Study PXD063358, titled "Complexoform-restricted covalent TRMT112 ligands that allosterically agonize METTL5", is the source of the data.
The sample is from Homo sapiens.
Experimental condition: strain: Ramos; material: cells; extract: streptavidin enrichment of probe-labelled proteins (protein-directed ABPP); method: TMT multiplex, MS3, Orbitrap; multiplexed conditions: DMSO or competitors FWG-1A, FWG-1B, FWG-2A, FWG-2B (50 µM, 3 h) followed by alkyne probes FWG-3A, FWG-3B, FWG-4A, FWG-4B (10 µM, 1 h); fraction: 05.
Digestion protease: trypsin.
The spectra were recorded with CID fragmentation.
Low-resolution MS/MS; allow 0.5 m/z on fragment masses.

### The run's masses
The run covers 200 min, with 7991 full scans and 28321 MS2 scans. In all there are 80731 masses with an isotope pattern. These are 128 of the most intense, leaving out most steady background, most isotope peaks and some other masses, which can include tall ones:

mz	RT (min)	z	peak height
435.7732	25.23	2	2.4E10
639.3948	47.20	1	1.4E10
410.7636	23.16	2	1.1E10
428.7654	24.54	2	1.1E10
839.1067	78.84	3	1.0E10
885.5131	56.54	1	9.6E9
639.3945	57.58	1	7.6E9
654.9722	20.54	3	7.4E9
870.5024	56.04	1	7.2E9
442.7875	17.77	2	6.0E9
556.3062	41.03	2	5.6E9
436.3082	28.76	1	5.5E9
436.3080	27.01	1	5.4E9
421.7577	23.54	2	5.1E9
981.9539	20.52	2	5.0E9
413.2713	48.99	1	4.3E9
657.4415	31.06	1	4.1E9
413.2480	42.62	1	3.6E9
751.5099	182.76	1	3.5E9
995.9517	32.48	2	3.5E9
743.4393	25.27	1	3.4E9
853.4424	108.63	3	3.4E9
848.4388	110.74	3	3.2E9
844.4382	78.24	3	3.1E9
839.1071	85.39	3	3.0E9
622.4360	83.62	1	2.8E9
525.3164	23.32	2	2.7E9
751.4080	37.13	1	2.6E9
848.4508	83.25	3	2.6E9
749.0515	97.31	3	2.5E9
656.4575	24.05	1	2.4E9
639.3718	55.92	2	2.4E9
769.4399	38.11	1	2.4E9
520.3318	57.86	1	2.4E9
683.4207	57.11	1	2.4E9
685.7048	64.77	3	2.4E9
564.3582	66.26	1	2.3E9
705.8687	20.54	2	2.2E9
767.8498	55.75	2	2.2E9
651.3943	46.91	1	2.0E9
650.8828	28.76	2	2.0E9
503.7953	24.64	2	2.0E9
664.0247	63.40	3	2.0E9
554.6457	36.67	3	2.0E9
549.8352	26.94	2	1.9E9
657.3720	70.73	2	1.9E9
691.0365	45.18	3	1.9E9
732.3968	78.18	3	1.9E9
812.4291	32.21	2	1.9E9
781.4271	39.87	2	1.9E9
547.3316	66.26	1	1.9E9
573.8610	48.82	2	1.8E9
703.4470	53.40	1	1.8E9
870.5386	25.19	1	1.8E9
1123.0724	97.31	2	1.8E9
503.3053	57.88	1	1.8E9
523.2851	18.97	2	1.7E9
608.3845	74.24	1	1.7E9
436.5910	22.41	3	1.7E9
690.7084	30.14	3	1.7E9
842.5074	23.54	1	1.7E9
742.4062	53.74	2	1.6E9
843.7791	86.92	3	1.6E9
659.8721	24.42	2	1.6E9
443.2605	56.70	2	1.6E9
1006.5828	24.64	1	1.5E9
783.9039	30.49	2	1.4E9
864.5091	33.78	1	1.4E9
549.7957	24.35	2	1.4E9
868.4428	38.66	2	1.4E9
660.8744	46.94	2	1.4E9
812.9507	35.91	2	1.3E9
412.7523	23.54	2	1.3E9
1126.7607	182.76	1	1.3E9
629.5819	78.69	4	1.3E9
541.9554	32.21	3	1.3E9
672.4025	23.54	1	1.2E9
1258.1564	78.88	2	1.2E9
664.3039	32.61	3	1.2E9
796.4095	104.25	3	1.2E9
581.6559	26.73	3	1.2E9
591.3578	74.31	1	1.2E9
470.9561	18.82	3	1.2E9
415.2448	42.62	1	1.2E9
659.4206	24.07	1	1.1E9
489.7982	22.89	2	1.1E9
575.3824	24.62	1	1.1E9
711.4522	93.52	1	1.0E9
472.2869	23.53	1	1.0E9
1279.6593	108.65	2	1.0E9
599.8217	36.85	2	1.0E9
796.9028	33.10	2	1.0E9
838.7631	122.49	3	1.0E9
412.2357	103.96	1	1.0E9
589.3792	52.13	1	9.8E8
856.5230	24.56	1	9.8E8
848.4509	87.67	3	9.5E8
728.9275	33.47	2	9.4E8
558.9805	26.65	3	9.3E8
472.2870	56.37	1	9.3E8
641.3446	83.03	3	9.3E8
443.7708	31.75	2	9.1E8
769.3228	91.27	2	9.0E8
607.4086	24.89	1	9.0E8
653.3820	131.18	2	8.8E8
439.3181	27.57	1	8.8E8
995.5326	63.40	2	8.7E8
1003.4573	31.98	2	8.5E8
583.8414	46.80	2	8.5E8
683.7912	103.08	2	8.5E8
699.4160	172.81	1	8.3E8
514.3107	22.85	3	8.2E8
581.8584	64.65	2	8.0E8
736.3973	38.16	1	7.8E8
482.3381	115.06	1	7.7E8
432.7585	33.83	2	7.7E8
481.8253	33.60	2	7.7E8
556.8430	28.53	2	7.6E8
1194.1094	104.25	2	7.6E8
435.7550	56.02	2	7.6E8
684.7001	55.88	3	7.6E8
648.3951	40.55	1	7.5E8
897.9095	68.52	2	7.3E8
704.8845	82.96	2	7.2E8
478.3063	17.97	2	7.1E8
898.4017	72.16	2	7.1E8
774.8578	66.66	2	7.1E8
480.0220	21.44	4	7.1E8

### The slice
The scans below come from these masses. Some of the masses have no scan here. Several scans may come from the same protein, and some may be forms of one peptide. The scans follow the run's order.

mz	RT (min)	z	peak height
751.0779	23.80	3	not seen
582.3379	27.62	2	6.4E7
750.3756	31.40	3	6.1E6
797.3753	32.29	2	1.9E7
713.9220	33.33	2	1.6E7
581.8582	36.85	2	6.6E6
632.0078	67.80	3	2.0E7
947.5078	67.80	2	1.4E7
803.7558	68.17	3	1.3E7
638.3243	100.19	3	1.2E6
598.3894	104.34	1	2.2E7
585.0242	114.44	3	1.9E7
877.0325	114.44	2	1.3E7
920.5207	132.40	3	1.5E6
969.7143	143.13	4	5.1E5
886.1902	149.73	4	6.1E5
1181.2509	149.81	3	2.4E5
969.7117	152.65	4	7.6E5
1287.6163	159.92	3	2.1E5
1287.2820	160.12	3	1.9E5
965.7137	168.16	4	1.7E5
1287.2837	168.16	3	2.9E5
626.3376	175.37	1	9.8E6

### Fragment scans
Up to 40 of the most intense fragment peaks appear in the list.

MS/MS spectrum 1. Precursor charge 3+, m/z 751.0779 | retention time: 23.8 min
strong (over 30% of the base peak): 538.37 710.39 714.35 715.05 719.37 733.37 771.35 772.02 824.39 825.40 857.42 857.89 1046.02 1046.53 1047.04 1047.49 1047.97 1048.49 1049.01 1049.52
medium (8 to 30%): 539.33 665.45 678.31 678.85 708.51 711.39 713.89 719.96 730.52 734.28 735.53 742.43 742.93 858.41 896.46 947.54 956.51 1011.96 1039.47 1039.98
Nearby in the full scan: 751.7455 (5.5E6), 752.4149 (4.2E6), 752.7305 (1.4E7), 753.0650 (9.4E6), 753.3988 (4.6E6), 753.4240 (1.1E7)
Candidate sequences:
1. [+304.2071]-STESDVK[+304.2071]ADGDSK[+304.2071] (confidence 0.99)
Protein: Ribosomal biogenesis protein LAS1L (LAS1L, Q9Y4W2)
Assignments: [(538.37, "y2+"), (539.33, "y2+ isotope"), (678.31, "b7++"), (710.39, "y4+"), (711.39, "y4+ isotope"), (713.89, "b8++"), (771.35, "b9++"), (824.39, "b5+"), (857.89, "b11++"), (896.46, "y6+")]

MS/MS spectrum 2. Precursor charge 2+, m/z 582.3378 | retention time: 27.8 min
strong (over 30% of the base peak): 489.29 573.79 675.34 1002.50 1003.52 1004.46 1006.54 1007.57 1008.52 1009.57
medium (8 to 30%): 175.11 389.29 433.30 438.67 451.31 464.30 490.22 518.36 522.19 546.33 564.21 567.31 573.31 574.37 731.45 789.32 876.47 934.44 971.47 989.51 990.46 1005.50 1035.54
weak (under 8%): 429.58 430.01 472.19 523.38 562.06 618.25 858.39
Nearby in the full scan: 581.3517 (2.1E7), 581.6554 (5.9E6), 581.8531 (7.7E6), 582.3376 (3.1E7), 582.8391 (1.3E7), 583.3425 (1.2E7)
Candidate sequences:
1. [+304.2071]-QLENSLR (confidence 0.99)
Protein: Ribosomal biogenesis protein LAS1L (LAS1L, Q9Y4W2)
Assignments: [(175.11, "y1+"), (433.30, "b1+"), (472.19, "y4-NH3+"), (489.29, "y4+"), (490.22, "y4+ isotope"), (518.36, "a2+"), (546.33, "b2+"), (573.79, "precursor-H2O++"), (618.25, "y5+"), (675.34, "b3+"), (731.45, "y6+"), (789.32, "b4+"), (858.39, "b5-H2O+"), (876.47, "b5+"), (971.47, "b6-H2O+"), (989.51, "b6+"), (990.46, "b6+ isotope")]

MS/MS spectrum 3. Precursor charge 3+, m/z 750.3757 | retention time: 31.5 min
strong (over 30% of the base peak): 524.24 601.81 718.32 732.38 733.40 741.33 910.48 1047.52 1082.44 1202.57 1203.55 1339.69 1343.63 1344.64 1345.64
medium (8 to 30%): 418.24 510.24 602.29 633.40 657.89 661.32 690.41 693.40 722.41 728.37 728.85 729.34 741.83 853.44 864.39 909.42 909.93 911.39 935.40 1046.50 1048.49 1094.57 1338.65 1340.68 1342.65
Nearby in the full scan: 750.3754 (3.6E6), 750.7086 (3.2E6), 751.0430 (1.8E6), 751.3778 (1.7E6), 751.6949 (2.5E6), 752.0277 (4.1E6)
Candidate sequences:
1. [+304.2071]-GTGLGYGHPGLASSEEAEGR (confidence 0.90)
Protein: RNA-binding protein 6 (RBM6, P78332)
Assignments: [(524.24, "b8++"), (601.81, "y12++ or b10++"), (633.40, "b4+"), (657.89, "b11++"), (661.32, "y13-H2O++"), (690.41, "b5+"), (693.40, "b12++"), (728.37, "b13-H2O++ or b13-NH3++"), (853.44, "b6+"), (864.39, "y8+"), (909.42, "b16++"), (910.48, "b7+"), (911.39, "b7+ isotope"), (935.40, "y9+"), (1047.52, "b8+"), (1202.57, "y12+"), (1203.55, "y12+ isotope"), (1339.69, "y13+"), (1340.68, "y13+ isotope")]

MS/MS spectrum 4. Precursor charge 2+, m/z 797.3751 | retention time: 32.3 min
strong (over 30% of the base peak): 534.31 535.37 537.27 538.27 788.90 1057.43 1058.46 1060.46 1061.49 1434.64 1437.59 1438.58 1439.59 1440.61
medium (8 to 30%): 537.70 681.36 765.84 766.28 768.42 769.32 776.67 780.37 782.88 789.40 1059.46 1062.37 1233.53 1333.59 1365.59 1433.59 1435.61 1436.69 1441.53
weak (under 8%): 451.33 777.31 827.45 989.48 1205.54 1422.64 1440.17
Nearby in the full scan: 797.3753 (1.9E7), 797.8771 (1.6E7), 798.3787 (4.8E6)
Candidate sequences:
1. [+304.2071]-GGDFSSSDFQSR (confidence 0.90)
Protein: RNA-binding protein 6 (RBM6, P78332)
Assignments: [(534.31, "b3+"), (537.27, "y4+"), (681.36, "b4+"), (768.42, "b5+"), (827.45, "a6+"), (1057.43, "b8+"), (1060.46, "y9+")]

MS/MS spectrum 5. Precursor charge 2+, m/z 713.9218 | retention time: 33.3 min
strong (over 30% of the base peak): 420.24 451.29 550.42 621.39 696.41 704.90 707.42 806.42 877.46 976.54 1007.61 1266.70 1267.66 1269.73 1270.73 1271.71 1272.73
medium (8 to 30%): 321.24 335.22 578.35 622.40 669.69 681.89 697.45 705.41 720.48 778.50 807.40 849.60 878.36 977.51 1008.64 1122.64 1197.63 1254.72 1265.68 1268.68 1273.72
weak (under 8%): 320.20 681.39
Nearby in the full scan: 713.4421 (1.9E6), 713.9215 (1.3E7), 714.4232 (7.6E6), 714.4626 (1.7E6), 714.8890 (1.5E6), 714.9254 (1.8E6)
Candidate sequences:
1. [+304.2071]-DGTEVAVK[+304.2071] (confidence 0.99)
Protein: Atypical kinase COQ8B, mitochondrial (COQ8B, Q96D53)
Assignments: [(420.24, "b1+"), (451.29, "y1+"), (550.42, "y2+"), (578.35, "b3+"), (621.39, "y3+"), (622.40, "y3+ isotope"), (704.90, "precursor-H2O++"), (707.42, "b4+"), (720.48, "y4+"), (806.42, "b5+"), (807.40, "b5+ isotope"), (849.60, "y5+"), (877.46, "b6+"), (878.36, "b6+ isotope"), (976.54, "b7+"), (977.51, "b7+ isotope"), (1007.61, "y7+"), (1008.64, "y7+ isotope")]

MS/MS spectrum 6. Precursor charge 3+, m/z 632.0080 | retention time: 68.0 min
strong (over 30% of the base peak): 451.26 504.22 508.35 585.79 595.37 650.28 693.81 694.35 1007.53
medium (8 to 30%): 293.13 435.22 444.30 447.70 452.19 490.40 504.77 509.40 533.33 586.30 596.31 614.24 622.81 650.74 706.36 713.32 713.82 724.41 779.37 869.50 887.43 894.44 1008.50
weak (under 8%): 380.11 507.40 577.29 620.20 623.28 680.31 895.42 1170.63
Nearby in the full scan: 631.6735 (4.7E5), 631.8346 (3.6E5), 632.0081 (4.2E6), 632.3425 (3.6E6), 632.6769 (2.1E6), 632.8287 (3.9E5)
Candidate sequences:
1. [+304.2071]-M[+15.9949]VEVDIYESGK[+304.2071] (confidence 0.99)
Protein: Threonylcarbamoyladenosine tRNA methylthiotransferase (CDKAL1, Q5VV42)
Assignments: [(435.22, "y5-H2O++"), (444.30, "y5++"), (447.70, "b5++"), (451.26, "y1+"), (490.40, "y2-H2O+"), (504.22, "b6++"), (508.35, "y2+"), (509.40, "y2+ isotope"), (533.33, "b2-H2O+"), (585.79, "b7++"), (595.37, "y3+"), (596.31, "y3+ isotope"), (650.28, "b8++"), (680.31, "b3+"), (693.81, "b9++"), (706.36, "y4-H2O+"), (724.41, "y4+"), (779.37, "b4+"), (869.50, "y5-H2O+"), (887.43, "y5+"), (894.44, "b5+"), (895.42, "b5+ isotope"), (1007.53, "b6+"), (1008.50, "b6+ isotope"), (1170.63, "b7+")]

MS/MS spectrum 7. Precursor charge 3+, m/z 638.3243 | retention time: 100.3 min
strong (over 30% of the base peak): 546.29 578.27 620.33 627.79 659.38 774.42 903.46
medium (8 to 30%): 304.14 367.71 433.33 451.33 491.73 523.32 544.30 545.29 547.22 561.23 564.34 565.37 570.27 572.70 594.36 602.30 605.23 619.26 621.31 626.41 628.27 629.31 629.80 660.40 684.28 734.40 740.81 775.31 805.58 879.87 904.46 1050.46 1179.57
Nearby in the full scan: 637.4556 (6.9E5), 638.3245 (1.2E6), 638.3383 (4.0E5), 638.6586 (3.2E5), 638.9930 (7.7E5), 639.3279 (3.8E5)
Candidate sequences:
1. K[+304.2071]WDEFEDILEER (confidence 0.65)
2. [+304.2071]-KWDEFEDILEER (confidence 0.30)
Protein: Dihydroxyacetone phosphate acyltransferase (GNPAT, O15228)
Assignments, taking the likeliest candidate: [(304.14, "y2+"), (367.71, "b3++"), (433.33, "y3+"), (546.29, "y4+"), (547.22, "y4+ isotope"), (570.27, "b6++"), (602.30, "b2-NH3+"), (627.79, "b7++"), (659.38, "y5+"), (660.40, "y5+ isotope"), (684.28, "b8++"), (734.40, "b3+"), (740.81, "y11++ or b9++"), (774.42, "y6+"), (775.31, "y6+ isotope"), (805.58, "b10++"), (903.46, "y7+"), (904.46, "y7+ isotope"), (1050.46, "y8+"), (1179.57, "y9+")]

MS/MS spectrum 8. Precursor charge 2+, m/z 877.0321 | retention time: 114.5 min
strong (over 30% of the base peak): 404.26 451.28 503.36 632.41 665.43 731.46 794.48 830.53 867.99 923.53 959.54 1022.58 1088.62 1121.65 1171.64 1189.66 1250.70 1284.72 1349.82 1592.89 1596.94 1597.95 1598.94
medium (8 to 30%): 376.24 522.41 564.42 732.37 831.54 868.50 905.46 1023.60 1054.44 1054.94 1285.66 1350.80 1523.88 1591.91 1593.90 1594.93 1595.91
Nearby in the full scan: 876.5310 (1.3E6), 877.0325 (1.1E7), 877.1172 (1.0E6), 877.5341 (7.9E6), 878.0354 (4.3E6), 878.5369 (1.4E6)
Candidate sequences:
1. [+304.2071]-VVEVVEETIK[+304.2071] (confidence 0.99)
Protein: Threonylcarbamoyladenosine tRNA methylthiotransferase (CDKAL1, Q5VV42)
Assignments: [(376.24, "a1+"), (404.26, "b1+"), (451.28, "y1+"), (503.36, "b2+"), (564.42, "y2+"), (632.41, "b3+"), (665.43, "y3+"), (731.46, "b4+"), (732.37, "b4+ isotope"), (794.48, "y4+"), (830.53, "b5+"), (831.54, "b5+ isotope"), (867.99, "precursor-H2O++"), (905.46, "y5-H2O+"), (923.53, "y5+"), (959.54, "b6+"), (1022.58, "y6+"), (1023.60, "y6+ isotope"), (1088.62, "b7+"), (1121.65, "y7+"), (1171.64, "b8-H2O+"), (1189.66, "b8+"), (1250.70, "y8+"), (1284.72, "b9-H2O+"), (1285.66, "b9-H2O+ isotope"), (1349.82, "y9+"), (1350.80, "y9+ isotope")]

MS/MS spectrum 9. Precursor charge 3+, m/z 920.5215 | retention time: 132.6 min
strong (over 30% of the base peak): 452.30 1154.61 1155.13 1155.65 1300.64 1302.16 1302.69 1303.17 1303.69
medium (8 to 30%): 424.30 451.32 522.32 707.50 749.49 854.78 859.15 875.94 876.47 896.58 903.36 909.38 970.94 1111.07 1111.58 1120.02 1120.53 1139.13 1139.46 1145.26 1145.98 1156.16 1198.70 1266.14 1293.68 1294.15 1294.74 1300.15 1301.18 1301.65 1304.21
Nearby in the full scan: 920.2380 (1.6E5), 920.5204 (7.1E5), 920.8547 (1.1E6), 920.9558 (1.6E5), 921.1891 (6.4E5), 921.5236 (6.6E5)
Candidate sequences:
1. [+304.2071]-FPSLFINQFYPRPGTPAAK[+304.2071] (confidence 0.90)
Protein: Threonylcarbamoyladenosine tRNA methylthiotransferase (CDKAL1, Q5VV42)
Assignments: [(424.30, "a1+"), (451.32, "y1+"), (452.30, "b1+"), (522.32, "y2+"), (749.49, "b4+"), (875.94, "y13++"), (896.58, "b5+"), (1111.07, "b17-NH3++ or b17-H2O++"), (1120.02, "b17++"), (1154.61, "y18++"), (1198.70, "y9+")]

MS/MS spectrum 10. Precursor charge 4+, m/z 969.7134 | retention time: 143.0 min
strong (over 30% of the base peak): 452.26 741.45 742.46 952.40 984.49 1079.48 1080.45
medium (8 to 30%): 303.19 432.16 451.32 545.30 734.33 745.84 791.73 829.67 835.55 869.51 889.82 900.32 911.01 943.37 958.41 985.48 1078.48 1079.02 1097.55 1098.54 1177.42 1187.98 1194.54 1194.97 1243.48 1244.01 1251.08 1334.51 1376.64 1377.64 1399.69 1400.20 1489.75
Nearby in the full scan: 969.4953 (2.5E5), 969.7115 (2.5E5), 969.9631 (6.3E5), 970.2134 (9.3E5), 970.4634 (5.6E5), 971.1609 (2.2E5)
Candidate sequences:
1. [+304.2071]-M[+15.9949]PGQTEDPAELM[+15.9949]LENYDTMYLLDQPVLEQR (confidence 0.55)
2. [+304.2071]-M[+15.9949]PGQTEDPAELMLENYDTM[+15.9949]YLLDQPVLEQR (confidence 0.30)
Protein: Ribosomal biogenesis protein LAS1L (LAS1L, Q9Y4W2)
Assignments, taking the likeliest candidate: [(303.19, "y2+"), (432.16, "y3+"), (452.26, "b1+"), (545.30, "y4+"), (734.33, "b4+"), (741.45, "y6+"), (742.46, "y6+ isotope"), (835.55, "b5+"), (869.51, "y7+"), (984.49, "y8+"), (985.48, "y8+ isotope"), (1078.48, "b16++"), (1079.48, "b7+"), (1080.45, "b7+ isotope"), (1097.55, "y9+"), (1177.42, "b18-H2O++"), (1194.54, "y19++"), (1251.08, "y20++"), (1376.64, "b10+"), (1489.75, "b11+")]

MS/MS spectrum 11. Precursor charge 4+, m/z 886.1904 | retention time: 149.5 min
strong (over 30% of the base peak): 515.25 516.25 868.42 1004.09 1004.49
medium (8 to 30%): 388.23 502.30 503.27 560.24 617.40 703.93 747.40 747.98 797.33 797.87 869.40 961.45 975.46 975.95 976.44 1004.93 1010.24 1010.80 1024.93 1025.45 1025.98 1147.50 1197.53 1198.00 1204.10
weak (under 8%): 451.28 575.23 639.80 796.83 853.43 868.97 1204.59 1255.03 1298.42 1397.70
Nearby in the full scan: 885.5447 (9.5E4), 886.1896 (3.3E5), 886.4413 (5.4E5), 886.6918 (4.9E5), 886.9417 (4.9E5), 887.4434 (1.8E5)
Candidate sequences:
1. [+304.2071]-PSASC[+57.0215]DTLLDDIEDIVSQEDSK[+304.2071]PQDR (confidence 0.90)
Protein: Threonylcarbamoyladenosine tRNA methylthiotransferase (CDKAL1, Q5VV42)
Assignments: [(515.25, "y4+"), (516.25, "y4+ isotope"), (560.24, "b3+"), (575.23, "y7++"), (639.80, "y8++"), (703.93, "y9++"), (747.40, "y10++"), (853.43, "y12++"), (975.46, "y14++ or b15++"), (1025.45, "b16++"), (1147.50, "y17++"), (1197.53, "b19++"), (1204.10, "y18++"), (1255.03, "b20++"), (1298.42, "b21++")]

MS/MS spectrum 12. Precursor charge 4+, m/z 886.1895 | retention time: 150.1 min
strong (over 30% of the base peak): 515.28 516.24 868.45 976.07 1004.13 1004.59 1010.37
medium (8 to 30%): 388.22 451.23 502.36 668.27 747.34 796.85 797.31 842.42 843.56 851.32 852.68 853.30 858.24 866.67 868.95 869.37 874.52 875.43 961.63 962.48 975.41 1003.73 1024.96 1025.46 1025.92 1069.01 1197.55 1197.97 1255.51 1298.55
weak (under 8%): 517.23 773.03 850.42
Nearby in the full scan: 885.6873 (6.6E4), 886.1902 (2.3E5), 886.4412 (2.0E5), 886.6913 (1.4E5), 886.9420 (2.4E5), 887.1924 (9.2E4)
The same precursor as scan 11. Shared peaks include that scan's b16++, b19++, b21++, y4+ and y10++.
Candidate sequences:
1. [+304.2071]-PSASC[+57.0215]DTLLDDIEDIVSQEDSK[+304.2071]PQDR (confidence 0.60)
Protein: Threonylcarbamoyladenosine tRNA methylthiotransferase (CDKAL1, Q5VV42), if the peptide is right
Assignments: [(515.28, "y4+"), (516.24, "y4+ isotope"), (747.34, "y10++"), (852.68, "b13-H2O++"), (975.41, "y14++ or b15++"), (1025.46, "b16++"), (1069.01, "b17++"), (1197.55, "b19++"), (1298.55, "b21++")]

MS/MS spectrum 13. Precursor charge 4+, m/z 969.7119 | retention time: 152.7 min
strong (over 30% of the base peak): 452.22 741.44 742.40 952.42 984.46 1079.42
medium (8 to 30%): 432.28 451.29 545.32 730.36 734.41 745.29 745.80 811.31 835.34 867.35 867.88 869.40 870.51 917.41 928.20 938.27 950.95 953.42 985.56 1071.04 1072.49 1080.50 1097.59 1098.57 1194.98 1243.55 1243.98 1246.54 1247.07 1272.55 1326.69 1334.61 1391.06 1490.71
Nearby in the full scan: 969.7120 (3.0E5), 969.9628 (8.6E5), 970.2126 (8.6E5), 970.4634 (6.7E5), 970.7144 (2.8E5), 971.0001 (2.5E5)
Candidate sequences:
1. [+304.2071]-M[+15.9949]PGQTEDPAELMLENYDTM[+15.9949]YLLDQPVLEQR (confidence 0.85)
2. [+304.2071]-M[+15.9949]PGQTEDPAELM[+15.9949]LENYDTMYLLDQPVLEQR (confidence 0.05)
Protein: Ribosomal biogenesis protein LAS1L (LAS1L, Q9Y4W2)
Assignments, taking the likeliest candidate: [(432.28, "y3+"), (452.22, "b1+"), (545.32, "y4+"), (734.41, "b4+"), (741.44, "y6+"), (742.40, "y6+ isotope"), (835.34, "b5+"), (869.40, "y7+"), (870.51, "y7+ isotope"), (950.95, "y15++"), (984.46, "y8+"), (985.56, "y8+ isotope"), (1072.49, "y17++"), (1079.42, "b7+"), (1080.50, "b7+ isotope"), (1097.59, "y9+"), (1098.57, "y9+ isotope")]

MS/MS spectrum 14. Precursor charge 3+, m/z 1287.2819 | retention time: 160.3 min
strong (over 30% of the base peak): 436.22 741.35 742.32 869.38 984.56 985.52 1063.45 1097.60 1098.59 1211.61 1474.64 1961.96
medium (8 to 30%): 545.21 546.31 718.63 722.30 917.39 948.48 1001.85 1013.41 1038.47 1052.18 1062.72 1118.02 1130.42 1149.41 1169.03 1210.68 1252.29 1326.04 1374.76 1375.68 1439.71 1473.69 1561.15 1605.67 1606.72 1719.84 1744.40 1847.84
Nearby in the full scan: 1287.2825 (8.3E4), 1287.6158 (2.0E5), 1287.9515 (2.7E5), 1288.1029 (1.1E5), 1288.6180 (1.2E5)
Compared with scan 13, this peptide measures about 15.99 Da lighter. Recurring here: that scan's y4+, y6+, y7+, y8+ and y9+. Moved by the same mass: scan 13's b1+ to 436.22, b7+ to 1063.45.
Candidate sequences:
1. [+304.2071]-MPGQTEDPAELM[+15.9949]LENYDTMYLLDQPVLEQR (confidence 0.50)
2. [+304.2071]-MPGQTEDPAELMLENYDTM[+15.9949]YLLDQPVLEQR (confidence 0.40)
Protein: Ribosomal biogenesis protein LAS1L (LAS1L, Q9Y4W2)
Assignments, taking the likeliest candidate: [(436.22, "b1+"), (545.21, "y4+"), (741.35, "y6+"), (742.32, "y6+ isotope"), (869.38, "y7+"), (948.48, "b6+"), (984.56, "y8+"), (985.52, "y8+ isotope"), (1063.45, "b7+"), (1097.60, "y9+"), (1210.68, "y10+"), (1326.04, "b20++"), (1473.69, "b11+"), (1605.67, "y13+"), (1606.72, "y13+ isotope")]

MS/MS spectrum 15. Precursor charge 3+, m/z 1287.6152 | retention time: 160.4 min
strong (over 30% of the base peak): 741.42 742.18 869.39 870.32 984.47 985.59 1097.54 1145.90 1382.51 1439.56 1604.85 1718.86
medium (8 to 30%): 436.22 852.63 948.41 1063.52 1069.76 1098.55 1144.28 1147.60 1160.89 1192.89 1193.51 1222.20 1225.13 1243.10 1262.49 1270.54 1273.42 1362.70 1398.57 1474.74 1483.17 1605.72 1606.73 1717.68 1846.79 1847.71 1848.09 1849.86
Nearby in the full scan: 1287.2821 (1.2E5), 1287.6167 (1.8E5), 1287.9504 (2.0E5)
Candidate sequences:
1. [+304.2071]-MPGQTEDPAELMLENYDTM[+15.9949]YLLDQPVLEQR at M+1 (confidence 0.80)
Protein: Ribosomal biogenesis protein LAS1L (LAS1L, Q9Y4W2), if the peptide is right
Assignments: [(436.22, "b1+"), (741.42, "y6+"), (869.39, "y7+"), (948.41, "b6+"), (984.47, "y8+"), (1063.52, "b7+"), (1097.54, "y9+"), (1098.55, "y9+ isotope"), (1382.51, "b21++"), (1604.85, "b12+"), (1605.72, "b12+ isotope"), (1717.68, "b13+"), (1846.79, "b14+"), (1847.71, "b14+ isotope")]

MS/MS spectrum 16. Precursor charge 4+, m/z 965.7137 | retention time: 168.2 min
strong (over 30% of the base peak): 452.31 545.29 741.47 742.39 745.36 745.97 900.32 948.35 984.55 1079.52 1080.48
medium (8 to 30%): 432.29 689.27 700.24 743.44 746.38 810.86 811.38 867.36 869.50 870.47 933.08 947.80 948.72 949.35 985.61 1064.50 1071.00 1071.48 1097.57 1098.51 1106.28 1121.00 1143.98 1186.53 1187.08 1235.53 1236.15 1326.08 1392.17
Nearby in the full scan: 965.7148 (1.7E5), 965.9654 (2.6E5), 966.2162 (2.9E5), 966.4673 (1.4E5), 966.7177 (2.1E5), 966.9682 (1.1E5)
Compared with scan 13, the neutral mass is about 15.99 Da lighter. Shared peaks include scan 13's b1+, b7+, y3+, y4+, y6+, y7+, y8+ and y9+. Moved by the same mass, divided by the ion's charge: scan 13's y17++ to 1064.50.
Candidate sequences:
1. [+304.2071]-M[+15.9949]PGQTEDPAELMLENYDTMYLLDQPVLEQR (confidence 0.85)
Protein: Ribosomal biogenesis protein LAS1L (LAS1L, Q9Y4W2)
Assignments: [(432.29, "y3+"), (452.31, "b1+"), (545.29, "y4+"), (741.47, "y6+"), (742.39, "y6+ isotope"), (745.36, "b11++"), (869.50, "y7+"), (984.55, "y8+"), (985.61, "y8+ isotope"), (1064.50, "y17++"), (1079.52, "b7+"), (1080.48, "b7+ isotope"), (1097.57, "y9+"), (1121.00, "y18++"), (1186.53, "y19++"), (1326.08, "b20++")]

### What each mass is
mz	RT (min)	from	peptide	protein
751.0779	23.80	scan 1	[+304.2071]-STESDVK[+304.2071]ADGDSK[+304.2071]	LAS1L
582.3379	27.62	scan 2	[+304.2071]-QLENSLR	LAS1L
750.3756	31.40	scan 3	[+304.2071]-GTGLGYGHPGLASSEEAEGR	RBM6
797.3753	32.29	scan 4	[+304.2071]-GGDFSSSDFQSR	RBM6
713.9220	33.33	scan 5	[+304.2071]-DGTEVAVK[+304.2071]	COQ8B
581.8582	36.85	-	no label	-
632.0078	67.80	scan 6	[+304.2071]-M[+15.9949]VEVDIYESGK[+304.2071]	CDKAL1
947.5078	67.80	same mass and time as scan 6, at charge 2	[+304.2071]-M[+15.9949]VEVDIYESGK[+304.2071]	CDKAL1
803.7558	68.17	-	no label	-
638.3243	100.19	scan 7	K[+304.2071]WDEFEDILEER (site uncertain)	GNPAT
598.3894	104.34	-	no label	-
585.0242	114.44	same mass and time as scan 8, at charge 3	[+304.2071]-VVEVVEETIK[+304.2071]	CDKAL1
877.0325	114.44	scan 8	[+304.2071]-VVEVVEETIK[+304.2071]	CDKAL1
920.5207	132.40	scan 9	[+304.2071]-FPSLFINQFYPRPGTPAAK[+304.2071]	CDKAL1
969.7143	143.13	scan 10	[+304.2071]-M[+15.9949]PGQTEDPAELM[+15.9949]LENYDTMYLLDQPVLEQR (site uncertain)	LAS1L
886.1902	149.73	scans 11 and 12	[+304.2071]-PSASC[+57.0215]DTLLDDIEDIVSQEDSK[+304.2071]PQDR	CDKAL1
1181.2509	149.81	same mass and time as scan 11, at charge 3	[+304.2071]-PSASC[+57.0215]DTLLDDIEDIVSQEDSK[+304.2071]PQDR	CDKAL1
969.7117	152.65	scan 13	[+304.2071]-M[+15.9949]PGQTEDPAELMLENYDTM[+15.9949]YLLDQPVLEQR (site uncertain)	LAS1L
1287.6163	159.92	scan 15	[+304.2071]-MPGQTEDPAELMLENYDTM[+15.9949]YLLDQPVLEQR at M+1 (uncertain)	LAS1L, if the peptide is right
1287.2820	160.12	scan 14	[+304.2071]-MPGQTEDPAELM[+15.9949]LENYDTMYLLDQPVLEQR (site uncertain)	LAS1L
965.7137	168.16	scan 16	[+304.2071]-M[+15.9949]PGQTEDPAELMLENYDTMYLLDQPVLEQR	LAS1L
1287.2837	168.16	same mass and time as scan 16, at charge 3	[+304.2071]-M[+15.9949]PGQTEDPAELMLENYDTMYLLDQPVLEQR	LAS1L
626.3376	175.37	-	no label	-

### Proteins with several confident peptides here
- Scans 1, 2, 10, 13, 14 and 16: 3 peptides of Ribosomal biogenesis protein LAS1L (LAS1L, Q9Y4W2). These scans cover residues 188-194, 235-247 and 655-684 of its 734 residues. Scan 15 may belong here too.
- Scans 3 and 4: 2 peptides of RNA-binding protein 6 (RBM6, P78332). These scans cover residues 97-108 and 1067-1086 of its 1123 residues.
- Scans 6, 8, 9 and 11: 4 peptides of Threonylcarbamoyladenosine tRNA methylthiotransferase (CDKAL1, Q5VV42). These scans cover residues 2-27, 163-172, 386-404 and 474-484 of its 579 residues. Scan 12 may belong here too.